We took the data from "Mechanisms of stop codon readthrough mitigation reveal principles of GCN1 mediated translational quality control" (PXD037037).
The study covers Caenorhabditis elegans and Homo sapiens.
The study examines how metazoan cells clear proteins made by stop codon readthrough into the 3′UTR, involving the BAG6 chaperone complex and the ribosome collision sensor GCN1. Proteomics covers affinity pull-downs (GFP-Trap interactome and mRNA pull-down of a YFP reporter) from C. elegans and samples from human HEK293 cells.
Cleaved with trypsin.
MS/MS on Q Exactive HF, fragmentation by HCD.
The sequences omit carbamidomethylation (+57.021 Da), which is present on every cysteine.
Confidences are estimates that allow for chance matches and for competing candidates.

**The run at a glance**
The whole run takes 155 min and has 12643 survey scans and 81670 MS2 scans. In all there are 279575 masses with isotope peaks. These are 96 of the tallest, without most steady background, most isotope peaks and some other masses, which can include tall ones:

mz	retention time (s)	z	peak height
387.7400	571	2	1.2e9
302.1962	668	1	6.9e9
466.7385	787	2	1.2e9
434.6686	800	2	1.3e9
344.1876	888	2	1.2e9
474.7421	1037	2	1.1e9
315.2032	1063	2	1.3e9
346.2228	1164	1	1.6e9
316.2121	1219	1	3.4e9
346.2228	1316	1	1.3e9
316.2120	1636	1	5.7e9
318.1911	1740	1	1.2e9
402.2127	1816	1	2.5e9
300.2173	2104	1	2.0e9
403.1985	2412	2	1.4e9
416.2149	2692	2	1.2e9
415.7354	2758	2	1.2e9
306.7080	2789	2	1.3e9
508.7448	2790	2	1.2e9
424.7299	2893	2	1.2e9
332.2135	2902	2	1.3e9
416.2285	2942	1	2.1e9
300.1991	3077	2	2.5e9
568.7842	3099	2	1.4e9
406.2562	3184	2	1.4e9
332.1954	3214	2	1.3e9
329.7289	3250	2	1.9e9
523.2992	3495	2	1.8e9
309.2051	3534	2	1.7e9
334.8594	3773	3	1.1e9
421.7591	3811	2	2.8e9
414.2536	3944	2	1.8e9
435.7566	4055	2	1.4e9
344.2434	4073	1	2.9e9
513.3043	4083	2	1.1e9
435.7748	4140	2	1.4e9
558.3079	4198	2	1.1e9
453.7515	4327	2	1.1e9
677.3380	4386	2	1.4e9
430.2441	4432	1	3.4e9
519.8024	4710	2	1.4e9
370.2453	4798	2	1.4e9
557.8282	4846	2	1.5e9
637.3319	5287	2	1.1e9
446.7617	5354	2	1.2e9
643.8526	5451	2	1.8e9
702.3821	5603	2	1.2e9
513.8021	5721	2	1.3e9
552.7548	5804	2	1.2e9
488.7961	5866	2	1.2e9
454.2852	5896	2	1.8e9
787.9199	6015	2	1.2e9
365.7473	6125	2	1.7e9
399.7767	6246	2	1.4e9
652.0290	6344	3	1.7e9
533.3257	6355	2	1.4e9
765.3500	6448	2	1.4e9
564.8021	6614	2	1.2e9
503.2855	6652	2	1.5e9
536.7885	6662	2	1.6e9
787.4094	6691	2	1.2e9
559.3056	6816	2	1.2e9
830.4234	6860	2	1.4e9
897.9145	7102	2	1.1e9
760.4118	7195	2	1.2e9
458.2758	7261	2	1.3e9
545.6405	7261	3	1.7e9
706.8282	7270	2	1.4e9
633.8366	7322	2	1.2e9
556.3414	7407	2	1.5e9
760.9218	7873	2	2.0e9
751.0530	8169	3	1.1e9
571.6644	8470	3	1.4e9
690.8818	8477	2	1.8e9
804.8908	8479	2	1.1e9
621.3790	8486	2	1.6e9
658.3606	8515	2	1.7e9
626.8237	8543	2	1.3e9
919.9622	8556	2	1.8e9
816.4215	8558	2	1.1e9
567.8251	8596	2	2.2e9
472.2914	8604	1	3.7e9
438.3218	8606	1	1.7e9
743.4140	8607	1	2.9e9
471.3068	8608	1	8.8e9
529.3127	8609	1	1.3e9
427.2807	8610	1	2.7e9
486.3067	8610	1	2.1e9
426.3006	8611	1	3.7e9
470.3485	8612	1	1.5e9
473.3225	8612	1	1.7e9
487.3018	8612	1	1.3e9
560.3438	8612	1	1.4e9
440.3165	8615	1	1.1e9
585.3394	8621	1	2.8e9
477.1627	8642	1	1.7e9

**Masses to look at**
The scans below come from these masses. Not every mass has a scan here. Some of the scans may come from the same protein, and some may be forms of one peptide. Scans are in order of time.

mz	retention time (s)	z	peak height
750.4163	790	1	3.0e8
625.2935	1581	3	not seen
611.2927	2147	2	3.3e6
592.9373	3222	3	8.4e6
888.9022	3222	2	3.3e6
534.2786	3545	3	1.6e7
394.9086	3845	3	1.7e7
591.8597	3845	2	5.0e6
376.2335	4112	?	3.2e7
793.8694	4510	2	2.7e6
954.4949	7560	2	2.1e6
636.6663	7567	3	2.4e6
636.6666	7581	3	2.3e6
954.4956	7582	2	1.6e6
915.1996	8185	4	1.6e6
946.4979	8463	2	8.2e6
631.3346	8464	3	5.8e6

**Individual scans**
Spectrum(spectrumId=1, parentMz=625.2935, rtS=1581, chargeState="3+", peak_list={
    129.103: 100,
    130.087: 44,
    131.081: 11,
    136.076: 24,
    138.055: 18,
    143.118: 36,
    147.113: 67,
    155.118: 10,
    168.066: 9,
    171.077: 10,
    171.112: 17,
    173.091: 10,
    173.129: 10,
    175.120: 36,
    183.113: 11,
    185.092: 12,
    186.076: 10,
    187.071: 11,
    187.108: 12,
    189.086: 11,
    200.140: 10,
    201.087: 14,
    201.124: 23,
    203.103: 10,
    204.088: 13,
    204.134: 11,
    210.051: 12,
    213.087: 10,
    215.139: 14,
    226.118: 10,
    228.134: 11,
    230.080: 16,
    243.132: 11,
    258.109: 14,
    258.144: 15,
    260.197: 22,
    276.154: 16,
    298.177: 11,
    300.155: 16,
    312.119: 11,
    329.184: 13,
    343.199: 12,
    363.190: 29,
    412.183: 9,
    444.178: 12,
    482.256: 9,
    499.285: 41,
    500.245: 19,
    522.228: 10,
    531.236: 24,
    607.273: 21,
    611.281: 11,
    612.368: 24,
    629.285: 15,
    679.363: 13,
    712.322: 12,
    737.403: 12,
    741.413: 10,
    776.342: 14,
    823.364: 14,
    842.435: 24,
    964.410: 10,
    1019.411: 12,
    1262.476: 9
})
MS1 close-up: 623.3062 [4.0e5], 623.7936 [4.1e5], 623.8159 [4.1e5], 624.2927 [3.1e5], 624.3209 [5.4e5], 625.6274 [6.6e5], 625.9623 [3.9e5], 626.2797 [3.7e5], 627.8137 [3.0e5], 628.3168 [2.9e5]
Sequences that fit:
#1 KAEGILENDQM[Oxidation]EHSEK | very high
From: Putative rRNA methyltransferase (CELE_H06I04.3, Q9N5N9)
Peaks accounted for: 129.103 (y1-H2O) | 130.087 (y1-NH3) | 147.113 (y1) | 173.091 (y3-H2O++) | 183.113 (b2-NH3) | 185.092 (b4-NH3++) | 200.140 (b2) | 258.109 (AEG internal) | 258.144 (y2-H2O) | 276.154 (y2) | 298.177 (b6-NH3++) | 300.155 (EGI internal) | 329.184 (b3) | 363.190 (y3) | 444.178 (y7-NH3++) | 482.256 (b5-NH3) | 499.285 (b5) | 500.245 (y4) | 611.281 (y5-H2O) | 612.368 (b6) | 629.285 (y5) | 712.322 (y6-CH4SO) | 741.413 (b7) | 1019.411 (y8) | 1262.476 (y10)

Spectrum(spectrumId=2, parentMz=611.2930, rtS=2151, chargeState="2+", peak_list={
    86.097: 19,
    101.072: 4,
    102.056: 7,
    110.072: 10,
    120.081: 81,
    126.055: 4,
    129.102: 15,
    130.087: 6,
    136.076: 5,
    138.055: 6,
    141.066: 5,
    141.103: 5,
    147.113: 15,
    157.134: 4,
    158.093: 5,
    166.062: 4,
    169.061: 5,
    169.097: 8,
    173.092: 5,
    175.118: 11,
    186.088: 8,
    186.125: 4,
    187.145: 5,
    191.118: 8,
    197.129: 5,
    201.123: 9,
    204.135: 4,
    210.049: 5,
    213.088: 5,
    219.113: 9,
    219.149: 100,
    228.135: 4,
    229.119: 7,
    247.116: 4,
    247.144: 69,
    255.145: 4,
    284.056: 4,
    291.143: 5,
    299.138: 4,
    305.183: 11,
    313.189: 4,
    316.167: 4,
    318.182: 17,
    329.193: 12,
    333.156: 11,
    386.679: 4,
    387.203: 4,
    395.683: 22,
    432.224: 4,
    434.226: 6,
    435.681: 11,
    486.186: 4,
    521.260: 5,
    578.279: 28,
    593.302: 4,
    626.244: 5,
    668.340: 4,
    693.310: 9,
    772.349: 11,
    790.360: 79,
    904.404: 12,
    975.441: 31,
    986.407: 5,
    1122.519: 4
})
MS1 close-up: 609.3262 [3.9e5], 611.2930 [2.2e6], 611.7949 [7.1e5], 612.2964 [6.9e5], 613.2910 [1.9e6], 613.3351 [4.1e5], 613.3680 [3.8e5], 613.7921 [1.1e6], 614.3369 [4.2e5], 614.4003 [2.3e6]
Sequences that fit:
#1 VFANPDGSEGTK | very high
From: Putative rRNA methyltransferase (CELE_H06I04.3, Q9N5N9)
Peaks accounted for: 102.056 (E immonium) | 120.081 (F immonium) | 129.102 (y1-H2O) | 130.087 (y1-NH3) | 147.113 (y1) | 158.093 (AN-CO internal) | 186.088 (AN internal) | 191.118 (FA-CO internal) | 213.088 (PD internal) | 219.113 (FA internal) | 219.149 (a2) | 247.144 (b2) | 305.183 (y3) | 318.182 (b3) | 333.156 (FAN internal) | 386.679 (y8-H2O++) | 395.683 (y8++) | 432.224 (b4) | 434.226 (y4) | 486.186 (PDGSE internal) | 521.260 (y5) | 578.279 (y6) | 693.310 (y7) | 772.349 (y8-H2O) | 790.360 (y8) | 904.404 (y9) | 975.441 (y10)

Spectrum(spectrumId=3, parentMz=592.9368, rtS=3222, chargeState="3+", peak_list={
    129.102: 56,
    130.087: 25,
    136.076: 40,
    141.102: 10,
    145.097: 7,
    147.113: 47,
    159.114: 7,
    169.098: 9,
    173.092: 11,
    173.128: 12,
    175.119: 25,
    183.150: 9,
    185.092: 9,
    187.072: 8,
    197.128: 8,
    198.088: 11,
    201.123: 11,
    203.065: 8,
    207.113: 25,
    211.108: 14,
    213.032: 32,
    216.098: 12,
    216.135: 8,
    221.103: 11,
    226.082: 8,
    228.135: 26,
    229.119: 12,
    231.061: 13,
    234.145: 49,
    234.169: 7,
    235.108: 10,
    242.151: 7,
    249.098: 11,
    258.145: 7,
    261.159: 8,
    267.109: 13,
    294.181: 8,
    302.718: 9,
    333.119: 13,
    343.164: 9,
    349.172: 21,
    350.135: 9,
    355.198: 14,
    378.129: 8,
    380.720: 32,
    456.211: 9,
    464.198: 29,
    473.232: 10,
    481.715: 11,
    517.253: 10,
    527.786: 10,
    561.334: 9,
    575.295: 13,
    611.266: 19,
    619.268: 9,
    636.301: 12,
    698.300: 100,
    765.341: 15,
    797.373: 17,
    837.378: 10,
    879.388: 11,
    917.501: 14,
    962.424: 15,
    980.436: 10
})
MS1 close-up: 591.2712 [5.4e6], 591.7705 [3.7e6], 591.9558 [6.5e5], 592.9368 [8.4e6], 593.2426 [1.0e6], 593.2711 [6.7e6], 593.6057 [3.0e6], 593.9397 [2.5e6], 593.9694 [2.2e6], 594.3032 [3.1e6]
Sequences that fit:
#1 KTENYENTVSFDDSK | very high
From: Putative rRNA methyltransferase (CELE_H06I04.3, Q9N5N9)
Peaks accounted for: 129.102 (y1-H2O) | 130.087 (y1-NH3) | 136.076 (Y immonium) | 147.113 (y1) | 173.128 (TV-CO internal) | 198.088 (NT-H2O internal) | 201.123 (TV internal) | 203.065 (DS internal) | 207.113 (SF-CO internal) | 216.098 (NT internal) | 216.135 (y2-H2O) | 231.061 (DD internal) | 234.145 (y2) | 235.108 (SF internal) | 349.172 (y3) | 350.135 (SFD internal) | 378.129 (FDD internal) | 456.211 (b4-NH3) | 464.198 (y4) | 473.232 (b4) | 481.715 (b8-H2O++) | 611.266 (y5) | 619.268 (b5-NH3) | 636.301 (b5) | 698.300 (y6) | 765.341 (b6) | 797.373 (y7) | 879.388 (b7) | 962.424 (b8-H2O) | 980.436 (b8)

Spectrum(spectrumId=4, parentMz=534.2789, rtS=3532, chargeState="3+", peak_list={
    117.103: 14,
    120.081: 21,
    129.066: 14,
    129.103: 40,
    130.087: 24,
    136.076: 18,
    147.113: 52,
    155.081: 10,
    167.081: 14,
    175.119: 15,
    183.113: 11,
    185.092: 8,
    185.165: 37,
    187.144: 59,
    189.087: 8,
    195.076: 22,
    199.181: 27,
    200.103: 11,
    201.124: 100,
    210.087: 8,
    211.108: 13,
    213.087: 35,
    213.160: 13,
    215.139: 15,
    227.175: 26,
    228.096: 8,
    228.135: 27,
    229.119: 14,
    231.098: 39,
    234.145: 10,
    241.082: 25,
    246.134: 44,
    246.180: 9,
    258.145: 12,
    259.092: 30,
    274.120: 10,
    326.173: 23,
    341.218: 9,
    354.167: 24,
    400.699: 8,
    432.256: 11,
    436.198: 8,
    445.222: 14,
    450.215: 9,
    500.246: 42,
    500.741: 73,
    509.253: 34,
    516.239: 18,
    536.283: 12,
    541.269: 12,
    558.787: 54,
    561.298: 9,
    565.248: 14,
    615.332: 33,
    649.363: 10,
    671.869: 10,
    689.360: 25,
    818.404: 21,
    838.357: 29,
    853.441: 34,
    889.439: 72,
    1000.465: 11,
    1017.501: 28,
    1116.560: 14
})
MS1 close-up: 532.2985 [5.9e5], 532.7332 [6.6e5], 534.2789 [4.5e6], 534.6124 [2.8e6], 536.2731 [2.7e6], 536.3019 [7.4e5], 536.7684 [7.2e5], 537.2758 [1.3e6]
Sequences that fit:
#1 EEILVQAEQEREK | very high
From: Guanine nucleotide-binding protein-like 3 homolog (nst-1, Q21086)
Peaks accounted for: 129.103 (y1-H2O) | 130.087 (y1-NH3) | 147.113 (y1) | 185.165 (LV-CO internal) | 199.181 (IL-CO internal) | 200.103 (QA internal) | 213.160 (LV internal) | 227.175 (IL internal) | 228.135 (VQ internal) | 231.098 (a2) | 241.082 (b2-H2O) | 258.145 (y2-H2O) | 259.092 (b2) | 341.218 (LVQ internal) | 354.167 (b3-H2O) | 400.699 (y6-H2O++) | 432.256 (y3) | 445.222 (y7++) | 500.246 (y8-H2O++) | 500.741 (y8-NH3++) | 509.253 (y8++) | 558.787 (y9++) | 561.298 (y4) | 615.332 (y10++) | 671.869 (y11++) | 689.360 (y5) | 818.404 (y6) | 889.439 (y7) | 1000.465 (y8-NH3) | 1017.501 (y8) | 1116.560 (y9)

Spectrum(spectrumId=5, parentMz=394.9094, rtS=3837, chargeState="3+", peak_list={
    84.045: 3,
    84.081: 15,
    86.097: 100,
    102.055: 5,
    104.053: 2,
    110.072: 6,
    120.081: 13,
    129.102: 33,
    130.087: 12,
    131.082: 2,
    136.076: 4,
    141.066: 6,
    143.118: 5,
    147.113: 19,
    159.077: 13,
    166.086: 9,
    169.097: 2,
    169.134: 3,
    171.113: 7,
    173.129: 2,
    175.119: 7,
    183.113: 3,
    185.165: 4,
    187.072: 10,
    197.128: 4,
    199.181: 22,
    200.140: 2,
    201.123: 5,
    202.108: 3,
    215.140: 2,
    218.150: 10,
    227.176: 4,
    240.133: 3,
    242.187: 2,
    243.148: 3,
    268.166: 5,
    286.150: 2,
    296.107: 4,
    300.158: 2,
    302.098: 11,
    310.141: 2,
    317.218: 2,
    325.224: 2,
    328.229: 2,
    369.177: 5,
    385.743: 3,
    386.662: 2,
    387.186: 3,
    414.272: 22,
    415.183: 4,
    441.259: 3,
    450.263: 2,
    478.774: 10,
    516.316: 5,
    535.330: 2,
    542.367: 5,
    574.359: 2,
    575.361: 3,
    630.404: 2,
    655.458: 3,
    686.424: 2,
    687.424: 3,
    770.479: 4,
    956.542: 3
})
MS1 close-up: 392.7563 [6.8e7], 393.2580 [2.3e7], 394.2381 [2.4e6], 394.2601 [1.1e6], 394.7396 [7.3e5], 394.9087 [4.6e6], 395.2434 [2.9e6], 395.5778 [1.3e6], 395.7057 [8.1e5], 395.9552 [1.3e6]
Sequences that fit:
#1 IIGEDLKPVAK | very high
From: Putative rRNA methyltransferase (CELE_H06I04.3, Q9N5N9)
Peaks accounted for: 84.045 (E-H2O immonium) | 84.081 (K-NH3 immonium) | 86.097 (L/I immonium) | 102.055 (E immonium) | 129.102 (y1-H2O) | 130.087 (y1-NH3) | 143.118 (IG-CO internal) | 147.113 (y1) | 159.077 (GE-CO internal) | 169.134 (PV-CO internal) | 171.113 (IG internal) | 187.072 (GE internal) | 197.128 (PV internal) | 199.181 (a2) | 200.140 (y2-H2O) | 201.123 (y2-NH3) | 218.150 (y2) | 227.176 (b2) | 242.187 (LK internal) | 268.166 (PVA internal) | 300.158 (IGE internal) | 302.098 (GED internal) | 317.218 (y3) | 325.224 (KPV internal) | 328.229 (y6++) | 385.743 (y7++) | 414.272 (y4) | 415.183 (IGED internal) | 441.259 (y8-H2O++) | 450.263 (y8++) | 478.774 (y9++) | 542.367 (y5) | 770.479 (y7) | 956.542 (y9)

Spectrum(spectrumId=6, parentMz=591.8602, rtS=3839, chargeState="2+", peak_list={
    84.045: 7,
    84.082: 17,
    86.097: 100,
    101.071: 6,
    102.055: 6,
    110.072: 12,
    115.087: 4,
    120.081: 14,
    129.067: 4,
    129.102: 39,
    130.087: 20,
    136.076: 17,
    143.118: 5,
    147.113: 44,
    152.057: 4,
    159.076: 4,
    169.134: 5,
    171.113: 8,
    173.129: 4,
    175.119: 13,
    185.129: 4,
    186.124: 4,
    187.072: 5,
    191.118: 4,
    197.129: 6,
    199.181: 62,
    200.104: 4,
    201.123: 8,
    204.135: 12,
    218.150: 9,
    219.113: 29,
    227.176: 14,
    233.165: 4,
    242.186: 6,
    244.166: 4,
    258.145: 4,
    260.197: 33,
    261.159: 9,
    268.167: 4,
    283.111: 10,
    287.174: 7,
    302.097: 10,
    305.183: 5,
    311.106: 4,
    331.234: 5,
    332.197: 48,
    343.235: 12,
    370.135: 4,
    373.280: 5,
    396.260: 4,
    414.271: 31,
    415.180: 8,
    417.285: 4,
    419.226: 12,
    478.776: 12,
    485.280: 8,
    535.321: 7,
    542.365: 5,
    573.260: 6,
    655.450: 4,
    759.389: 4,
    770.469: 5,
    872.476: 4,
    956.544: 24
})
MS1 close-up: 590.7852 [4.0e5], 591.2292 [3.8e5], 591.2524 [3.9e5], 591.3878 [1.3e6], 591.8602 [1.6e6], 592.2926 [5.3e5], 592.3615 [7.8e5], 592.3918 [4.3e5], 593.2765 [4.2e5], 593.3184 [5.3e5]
Same neutral mass as scan 5, at another charge and at about the same time. The peaks in common include scan 5's b2, y1, y2, y4, y5, y7, y9 and y9++.
Sequences that fit:
#1 IIGEDLKPVAK | very high
From: Putative rRNA methyltransferase (CELE_H06I04.3, Q9N5N9)
Peaks accounted for: 84.045 (E-H2O immonium) | 84.082 (K-NH3 immonium) | 86.097 (L/I immonium) | 102.055 (E immonium) | 129.102 (y1-H2O) | 130.087 (y1-NH3) | 143.118 (IG-CO internal) | 147.113 (y1) | 159.076 (GE-CO internal) | 169.134 (PV-CO internal) | 171.113 (IG internal) | 187.072 (GE internal) | 197.129 (PV internal) | 199.181 (a2) | 201.123 (y2-NH3) | 218.150 (y2) | 227.176 (b2) | 242.186 (LK internal) | 268.167 (PVA internal) | 302.097 (GED internal) | 396.260 (y4-H2O) | 414.271 (y4) | 415.180 (IGED internal) | 478.776 (y9++) | 535.321 (y10++) | 542.365 (y5) | 655.450 (y6) | 770.469 (y7) | 956.544 (y9)

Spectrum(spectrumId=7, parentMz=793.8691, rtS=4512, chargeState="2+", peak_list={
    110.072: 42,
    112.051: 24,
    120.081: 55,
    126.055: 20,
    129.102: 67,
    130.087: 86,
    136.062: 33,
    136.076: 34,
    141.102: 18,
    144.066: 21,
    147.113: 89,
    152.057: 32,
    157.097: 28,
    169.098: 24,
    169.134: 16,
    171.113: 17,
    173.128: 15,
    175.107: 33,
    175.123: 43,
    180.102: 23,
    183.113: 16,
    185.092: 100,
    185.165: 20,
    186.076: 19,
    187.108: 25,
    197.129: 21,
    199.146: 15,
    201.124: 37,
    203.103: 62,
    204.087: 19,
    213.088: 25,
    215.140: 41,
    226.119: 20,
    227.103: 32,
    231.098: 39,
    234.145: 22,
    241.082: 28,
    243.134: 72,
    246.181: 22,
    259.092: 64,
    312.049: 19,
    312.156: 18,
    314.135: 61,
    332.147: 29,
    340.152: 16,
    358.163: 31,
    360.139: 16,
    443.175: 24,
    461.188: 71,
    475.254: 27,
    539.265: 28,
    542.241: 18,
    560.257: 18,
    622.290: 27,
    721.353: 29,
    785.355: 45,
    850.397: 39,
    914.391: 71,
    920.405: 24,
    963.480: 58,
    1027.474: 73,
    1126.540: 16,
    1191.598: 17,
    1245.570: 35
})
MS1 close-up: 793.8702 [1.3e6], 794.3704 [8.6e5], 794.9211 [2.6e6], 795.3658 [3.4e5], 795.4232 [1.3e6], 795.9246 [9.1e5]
Sequences that fit:
#1 TTEEVIEYM[Oxidation]NDVK | very high
From: Putative rRNA methyltransferase (CELE_H06I04.3, Q9N5N9)
Peaks accounted for: 129.102 (y1-H2O) | 130.087 (y1-NH3) | 136.076 (Y immonium) | 147.113 (y1) | 175.107 (a2) | 185.092 (b2-H2O) | 203.103 (b2) | 213.088 (TE-H2O internal) | 215.140 (IE-CO internal) | 231.098 (TE internal) | 241.082 (EE-H2O internal) | 243.134 (IE internal) | 246.181 (y2) | 259.092 (EE internal) | 314.135 (b3-H2O) | 332.147 (b3) | 340.152 (EEV-H2O internal) | 358.163 (EEV internal) | 360.139 (TEE internal) | 443.175 (b4-H2O) | 461.188 (b4) | 475.254 (y4) | 542.241 (b5-H2O) | 560.257 (b5) | 622.290 (y5) | 721.353 (y6-CH4SO) | 785.355 (y6) | 850.397 (y7-CH4SO) | 914.391 (y7) | 963.480 (y8-CH4SO) | 1027.474 (y8) | 1126.540 (y9) | 1191.598 (y10-CH4SO)

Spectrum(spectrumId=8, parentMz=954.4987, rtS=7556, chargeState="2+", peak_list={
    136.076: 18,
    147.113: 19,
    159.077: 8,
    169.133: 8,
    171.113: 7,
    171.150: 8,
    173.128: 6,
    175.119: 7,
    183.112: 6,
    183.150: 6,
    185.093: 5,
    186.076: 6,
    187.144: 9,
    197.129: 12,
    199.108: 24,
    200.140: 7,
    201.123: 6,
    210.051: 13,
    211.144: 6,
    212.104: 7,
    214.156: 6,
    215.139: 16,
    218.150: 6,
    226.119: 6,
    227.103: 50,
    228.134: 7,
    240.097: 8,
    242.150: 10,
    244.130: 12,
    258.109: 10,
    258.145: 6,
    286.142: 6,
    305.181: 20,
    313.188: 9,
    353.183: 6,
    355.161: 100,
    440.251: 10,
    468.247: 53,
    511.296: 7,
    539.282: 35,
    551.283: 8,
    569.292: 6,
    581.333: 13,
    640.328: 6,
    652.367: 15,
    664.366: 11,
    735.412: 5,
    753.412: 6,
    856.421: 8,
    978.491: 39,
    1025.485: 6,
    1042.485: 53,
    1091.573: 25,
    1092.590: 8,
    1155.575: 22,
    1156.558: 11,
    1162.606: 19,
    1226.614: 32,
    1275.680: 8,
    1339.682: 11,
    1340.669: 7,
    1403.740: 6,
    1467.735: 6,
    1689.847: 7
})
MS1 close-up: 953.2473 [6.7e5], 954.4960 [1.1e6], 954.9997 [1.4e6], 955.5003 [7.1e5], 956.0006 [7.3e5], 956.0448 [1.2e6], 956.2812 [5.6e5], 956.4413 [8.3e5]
Sequences that fit:
#1 LTPEQLAIGEQM[Oxidation]IYSAK | very high
From: Putative rRNA methyltransferase (CELE_H06I04.3, Q9N5N9)
Peaks accounted for: 136.076 (Y immonium) | 147.113 (y1) | 187.144 (a2) | 197.129 (b2-H2O) | 200.140 (y2-H2O) | 201.123 (y2-NH3) | 215.139 (b2) | 218.150 (y2) | 242.150 (AIG internal) | 305.181 (y3) | 313.188 (QLA internal) | 355.161 (PEQ internal) | 468.247 (y4) | 539.282 (PEQLA internal) | 551.283 (b5-H2O) | 569.292 (b5) | 581.333 (y5) | 652.367 (PEQLAI internal) | 664.366 (b6-H2O) | 735.412 (b7-H2O) | 753.412 (b7) | 856.421 (y7) | 978.491 (y9-CH4SO) | 1042.485 (y9) | 1091.573 (y10-CH4SO) | 1155.575 (y10) | 1162.606 (b11-H2O) | 1226.614 (y11) | 1339.682 (y12) | 1467.735 (y13)

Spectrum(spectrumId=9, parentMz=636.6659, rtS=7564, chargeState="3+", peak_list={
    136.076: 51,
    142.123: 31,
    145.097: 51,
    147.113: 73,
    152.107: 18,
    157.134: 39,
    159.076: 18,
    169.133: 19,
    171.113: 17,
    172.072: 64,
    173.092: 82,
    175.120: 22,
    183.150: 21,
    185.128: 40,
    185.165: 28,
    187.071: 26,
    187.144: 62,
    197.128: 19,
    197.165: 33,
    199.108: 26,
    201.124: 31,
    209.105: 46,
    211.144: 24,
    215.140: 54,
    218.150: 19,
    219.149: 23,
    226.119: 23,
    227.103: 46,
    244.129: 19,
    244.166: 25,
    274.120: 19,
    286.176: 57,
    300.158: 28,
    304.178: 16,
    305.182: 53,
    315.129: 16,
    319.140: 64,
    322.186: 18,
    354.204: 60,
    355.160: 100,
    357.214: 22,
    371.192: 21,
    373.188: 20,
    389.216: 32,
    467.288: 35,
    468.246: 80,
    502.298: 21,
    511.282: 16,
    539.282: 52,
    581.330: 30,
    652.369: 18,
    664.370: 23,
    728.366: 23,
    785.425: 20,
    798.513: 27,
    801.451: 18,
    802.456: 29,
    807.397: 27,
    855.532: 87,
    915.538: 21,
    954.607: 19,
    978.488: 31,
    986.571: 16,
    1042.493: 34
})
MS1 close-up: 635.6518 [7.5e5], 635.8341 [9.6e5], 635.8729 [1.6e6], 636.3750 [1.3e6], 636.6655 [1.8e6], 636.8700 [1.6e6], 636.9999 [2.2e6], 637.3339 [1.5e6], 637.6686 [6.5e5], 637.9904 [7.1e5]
Same neutral mass as scan 8, in a different charge state and at about the same time. Shared peaks include that scan's b2, y1, y2, y3, y4, y5 and y9.
Sequences that fit:
#1 LTPEQLAIGEQM[Oxidation]IYSAK | very high
From: Putative rRNA methyltransferase (CELE_H06I04.3, Q9N5N9)
Peaks accounted for: 136.076 (Y immonium) | 147.113 (y1) | 187.144 (a2) | 197.128 (b2-H2O) | 201.124 (y2-NH3) | 215.140 (b2) | 218.150 (y2) | 300.158 (IGE internal) | 305.182 (y3) | 315.129 (GEQ internal) | 355.160 (PEQ internal) | 371.192 (EQL internal) | 468.246 (y4) | 539.282 (PEQLA internal) | 581.330 (y5) | 652.369 (PEQLAI internal) | 664.370 (b6-H2O) | 728.366 (y6) | 978.488 (y9-CH4SO) | 1042.493 (y9)

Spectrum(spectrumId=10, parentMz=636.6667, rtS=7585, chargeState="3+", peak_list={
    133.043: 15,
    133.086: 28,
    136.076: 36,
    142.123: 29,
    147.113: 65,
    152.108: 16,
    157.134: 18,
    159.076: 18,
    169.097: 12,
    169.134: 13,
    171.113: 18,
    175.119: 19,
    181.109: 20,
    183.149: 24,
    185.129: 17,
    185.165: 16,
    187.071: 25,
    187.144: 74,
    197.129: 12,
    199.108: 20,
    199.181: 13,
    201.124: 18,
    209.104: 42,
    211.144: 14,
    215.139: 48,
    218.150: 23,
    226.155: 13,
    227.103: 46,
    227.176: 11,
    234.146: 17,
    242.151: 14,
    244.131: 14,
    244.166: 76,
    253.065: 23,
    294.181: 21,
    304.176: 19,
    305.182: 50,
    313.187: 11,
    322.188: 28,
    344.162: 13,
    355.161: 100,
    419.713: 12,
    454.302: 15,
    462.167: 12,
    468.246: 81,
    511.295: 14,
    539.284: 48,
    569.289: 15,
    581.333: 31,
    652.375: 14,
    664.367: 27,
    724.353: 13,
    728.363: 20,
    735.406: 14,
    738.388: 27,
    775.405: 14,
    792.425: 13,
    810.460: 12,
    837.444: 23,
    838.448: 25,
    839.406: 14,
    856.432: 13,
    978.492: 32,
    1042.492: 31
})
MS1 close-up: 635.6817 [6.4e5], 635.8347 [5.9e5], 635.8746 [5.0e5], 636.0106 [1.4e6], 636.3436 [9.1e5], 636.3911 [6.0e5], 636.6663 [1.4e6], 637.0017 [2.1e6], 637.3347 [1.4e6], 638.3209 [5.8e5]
The same precursor as scan 9 and at about the same time. Shared peaks include that scan's b2, y1, y2, y3, y4, y5, y6 and y9.
Sequences that fit:
#1 LTPEQLAIGEQM[Oxidation]IYSAK | very high
From: Putative rRNA methyltransferase (CELE_H06I04.3, Q9N5N9)
Peaks accounted for: 136.076 (Y immonium) | 147.113 (y1) | 187.144 (a2) | 197.129 (b2-H2O) | 201.124 (y2-NH3) | 215.139 (b2) | 218.150 (y2) | 242.151 (AIG internal) | 294.181 (b3-H2O) | 305.182 (y3) | 313.187 (QLA internal) | 355.161 (PEQ internal) | 419.713 (y7-H2O++) | 462.167 (GEQM[Oxidation] internal) | 468.246 (y4) | 539.284 (PEQLA internal) | 569.289 (b5) | 581.333 (y5) | 664.367 (b6-H2O) | 728.363 (y6) | 735.406 (b7-H2O) | 792.425 (y7-CH4SO) | 839.406 (y7-NH3) | 856.432 (y7) | 978.492 (y9-CH4SO) | 1042.492 (y9)

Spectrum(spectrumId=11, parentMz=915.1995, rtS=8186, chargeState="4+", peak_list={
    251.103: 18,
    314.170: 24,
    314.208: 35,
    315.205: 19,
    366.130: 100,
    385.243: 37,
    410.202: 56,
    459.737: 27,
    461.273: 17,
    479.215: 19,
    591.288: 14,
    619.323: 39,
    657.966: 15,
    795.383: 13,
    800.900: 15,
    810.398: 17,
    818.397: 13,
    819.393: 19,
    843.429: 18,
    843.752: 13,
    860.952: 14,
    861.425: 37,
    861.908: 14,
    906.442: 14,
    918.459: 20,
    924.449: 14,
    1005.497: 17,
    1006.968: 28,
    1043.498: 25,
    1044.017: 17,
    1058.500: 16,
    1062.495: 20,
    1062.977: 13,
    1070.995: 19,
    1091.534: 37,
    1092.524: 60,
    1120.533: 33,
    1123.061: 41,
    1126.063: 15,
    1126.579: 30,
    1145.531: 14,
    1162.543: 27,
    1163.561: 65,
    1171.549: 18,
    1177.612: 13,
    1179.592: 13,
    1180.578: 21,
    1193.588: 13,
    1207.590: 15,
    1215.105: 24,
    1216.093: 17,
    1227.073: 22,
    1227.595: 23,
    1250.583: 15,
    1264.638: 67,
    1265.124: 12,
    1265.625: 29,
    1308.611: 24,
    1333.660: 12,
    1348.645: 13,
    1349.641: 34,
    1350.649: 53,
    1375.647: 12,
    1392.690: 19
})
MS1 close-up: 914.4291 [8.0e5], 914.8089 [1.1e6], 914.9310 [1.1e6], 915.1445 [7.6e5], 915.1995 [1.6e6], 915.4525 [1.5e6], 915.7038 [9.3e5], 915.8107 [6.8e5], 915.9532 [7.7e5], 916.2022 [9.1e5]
Sequences that fit:
#1 LAEITGIGYSAEGGVVQYQGEQVHQWTHPEFAR | high
From: Calcium-transporting ATPase (pmr-1, G5EDU1)
Peaks accounted for: 314.170 (b3) | 385.243 (ITGI internal) | 619.323 (y5) | 818.397 (y21+++) | 861.425 (y14++) | 1006.968 (y16++) | 1043.498 (y8) | 1062.495 (y17-NH3++) | 1070.995 (y17++) | 1120.533 (y18++) | 1171.549 (y9) | 1227.073 (y21++) | 1308.611 (y10) | 1392.690 (b26-NH3++)

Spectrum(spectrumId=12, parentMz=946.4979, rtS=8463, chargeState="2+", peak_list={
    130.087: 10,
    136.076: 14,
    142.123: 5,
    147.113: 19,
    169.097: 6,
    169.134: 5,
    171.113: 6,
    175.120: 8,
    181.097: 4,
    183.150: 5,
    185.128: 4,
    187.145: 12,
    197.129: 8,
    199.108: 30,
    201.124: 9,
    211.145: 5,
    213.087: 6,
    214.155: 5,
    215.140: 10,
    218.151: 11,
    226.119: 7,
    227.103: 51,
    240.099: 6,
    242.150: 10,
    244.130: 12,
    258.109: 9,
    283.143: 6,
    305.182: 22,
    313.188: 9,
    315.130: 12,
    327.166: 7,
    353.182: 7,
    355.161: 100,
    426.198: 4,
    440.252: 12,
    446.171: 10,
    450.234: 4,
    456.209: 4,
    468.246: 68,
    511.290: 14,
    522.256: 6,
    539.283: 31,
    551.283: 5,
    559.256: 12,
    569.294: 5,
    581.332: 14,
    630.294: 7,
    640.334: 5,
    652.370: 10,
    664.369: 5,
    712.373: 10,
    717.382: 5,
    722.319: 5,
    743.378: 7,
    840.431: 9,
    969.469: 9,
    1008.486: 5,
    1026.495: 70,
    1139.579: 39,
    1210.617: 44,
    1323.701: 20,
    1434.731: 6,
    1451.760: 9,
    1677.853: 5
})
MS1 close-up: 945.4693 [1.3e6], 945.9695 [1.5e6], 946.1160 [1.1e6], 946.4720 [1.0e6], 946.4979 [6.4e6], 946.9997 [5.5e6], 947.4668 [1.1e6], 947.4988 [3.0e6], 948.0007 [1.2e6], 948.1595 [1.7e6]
Against scan 9, the neutral mass is about 15.99 Da lighter. Shared peaks include scan 9's b2, y1, y2, y3, y4 and y5. Moved by the same mass: that scan's y6 to 712.373, y9 to 1026.495.
Sequences that fit:
#1 LTPEQLAIGEQMIYSAK | very high
From: Putative rRNA methyltransferase (CELE_H06I04.3, Q9N5N9)
Peaks accounted for: 130.087 (y1-NH3) | 136.076 (Y immonium) | 147.113 (y1) | 171.113 (IG internal) | 181.097 (TP-H2O internal) | 185.128 (LA internal) | 187.145 (a2) | 197.129 (b2-H2O) | 199.108 (TP internal) | 201.124 (y2-NH3) | 214.155 (QL-CO internal) | 215.140 (b2) | 218.151 (y2) | 227.103 (PE internal) | 240.099 (EQ-H2O internal) | 242.150 (QL internal) | 258.109 (EQ internal) | 305.182 (y3) | 313.188 (QLA internal) | 315.130 (GEQ internal) | 355.161 (PEQ internal) | 446.171 (GEQM internal) | 450.234 (y4-H2O) | 456.209 (TPEQ internal) | 468.246 (y4) | 539.283 (PEQLA internal) | 551.283 (b5-H2O) | 569.294 (b5) | 581.332 (y5) | 652.370 (PEQLAI internal) | 664.369 (b6-H2O) | 712.373 (y6) | 717.382 (y13-H2O++) | 840.431 (y7) | 969.469 (y8) | 1008.486 (y9-H2O) | 1026.495 (y9) | 1139.579 (y10) | 1210.617 (y11) | 1323.701 (y12) | 1434.731 (y13-NH3) | 1451.760 (y13) | 1677.853 (y15)

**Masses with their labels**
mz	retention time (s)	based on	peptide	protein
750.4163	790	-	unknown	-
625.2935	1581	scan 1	KAEGILENDQM[Oxidation]EHSEK	Putative rRNA methyltransferase (Q9N5N9)
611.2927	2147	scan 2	VFANPDGSEGTK	Putative rRNA methyltransferase (Q9N5N9)
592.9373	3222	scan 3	KTENYENTVSFDDSK	Putative rRNA methyltransferase (Q9N5N9)
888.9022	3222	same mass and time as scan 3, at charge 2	KTENYENTVSFDDSK	Putative rRNA methyltransferase (Q9N5N9)
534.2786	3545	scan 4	EEILVQAEQEREK	nst-1
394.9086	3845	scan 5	IIGEDLKPVAK	Putative rRNA methyltransferase (Q9N5N9)
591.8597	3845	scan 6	IIGEDLKPVAK	Putative rRNA methyltransferase (Q9N5N9)
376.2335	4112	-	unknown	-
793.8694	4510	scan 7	TTEEVIEYM[Oxidation]NDVK	Putative rRNA methyltransferase (Q9N5N9)
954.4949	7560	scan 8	LTPEQLAIGEQM[Oxidation]IYSAK	Putative rRNA methyltransferase (Q9N5N9)
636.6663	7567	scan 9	LTPEQLAIGEQM[Oxidation]IYSAK	Putative rRNA methyltransferase (Q9N5N9)
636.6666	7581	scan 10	LTPEQLAIGEQM[Oxidation]IYSAK	Putative rRNA methyltransferase (Q9N5N9)
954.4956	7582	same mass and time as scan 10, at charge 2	LTPEQLAIGEQM[Oxidation]IYSAK	Putative rRNA methyltransferase (Q9N5N9)
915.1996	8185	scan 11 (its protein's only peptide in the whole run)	LAEITGIGYSAEGGVVQYQGEQVHQWTHPEFAR	pmr-1 (rests on one peptide)
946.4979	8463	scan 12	LTPEQLAIGEQMIYSAK	Putative rRNA methyltransferase (Q9N5N9)
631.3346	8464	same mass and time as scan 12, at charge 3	LTPEQLAIGEQMIYSAK	Putative rRNA methyltransferase (Q9N5N9)

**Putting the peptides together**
- Scans 1, 2, 3, 5, 6, 7, 8, 9, 10 and 12: 6 peptides of Putative rRNA methyltransferase (CELE_H06I04.3, Q9N5N9). These scans cover residues 216-227, 291-303, 523-537, 615-625, 629-645 and 727-742 of its 833 residues.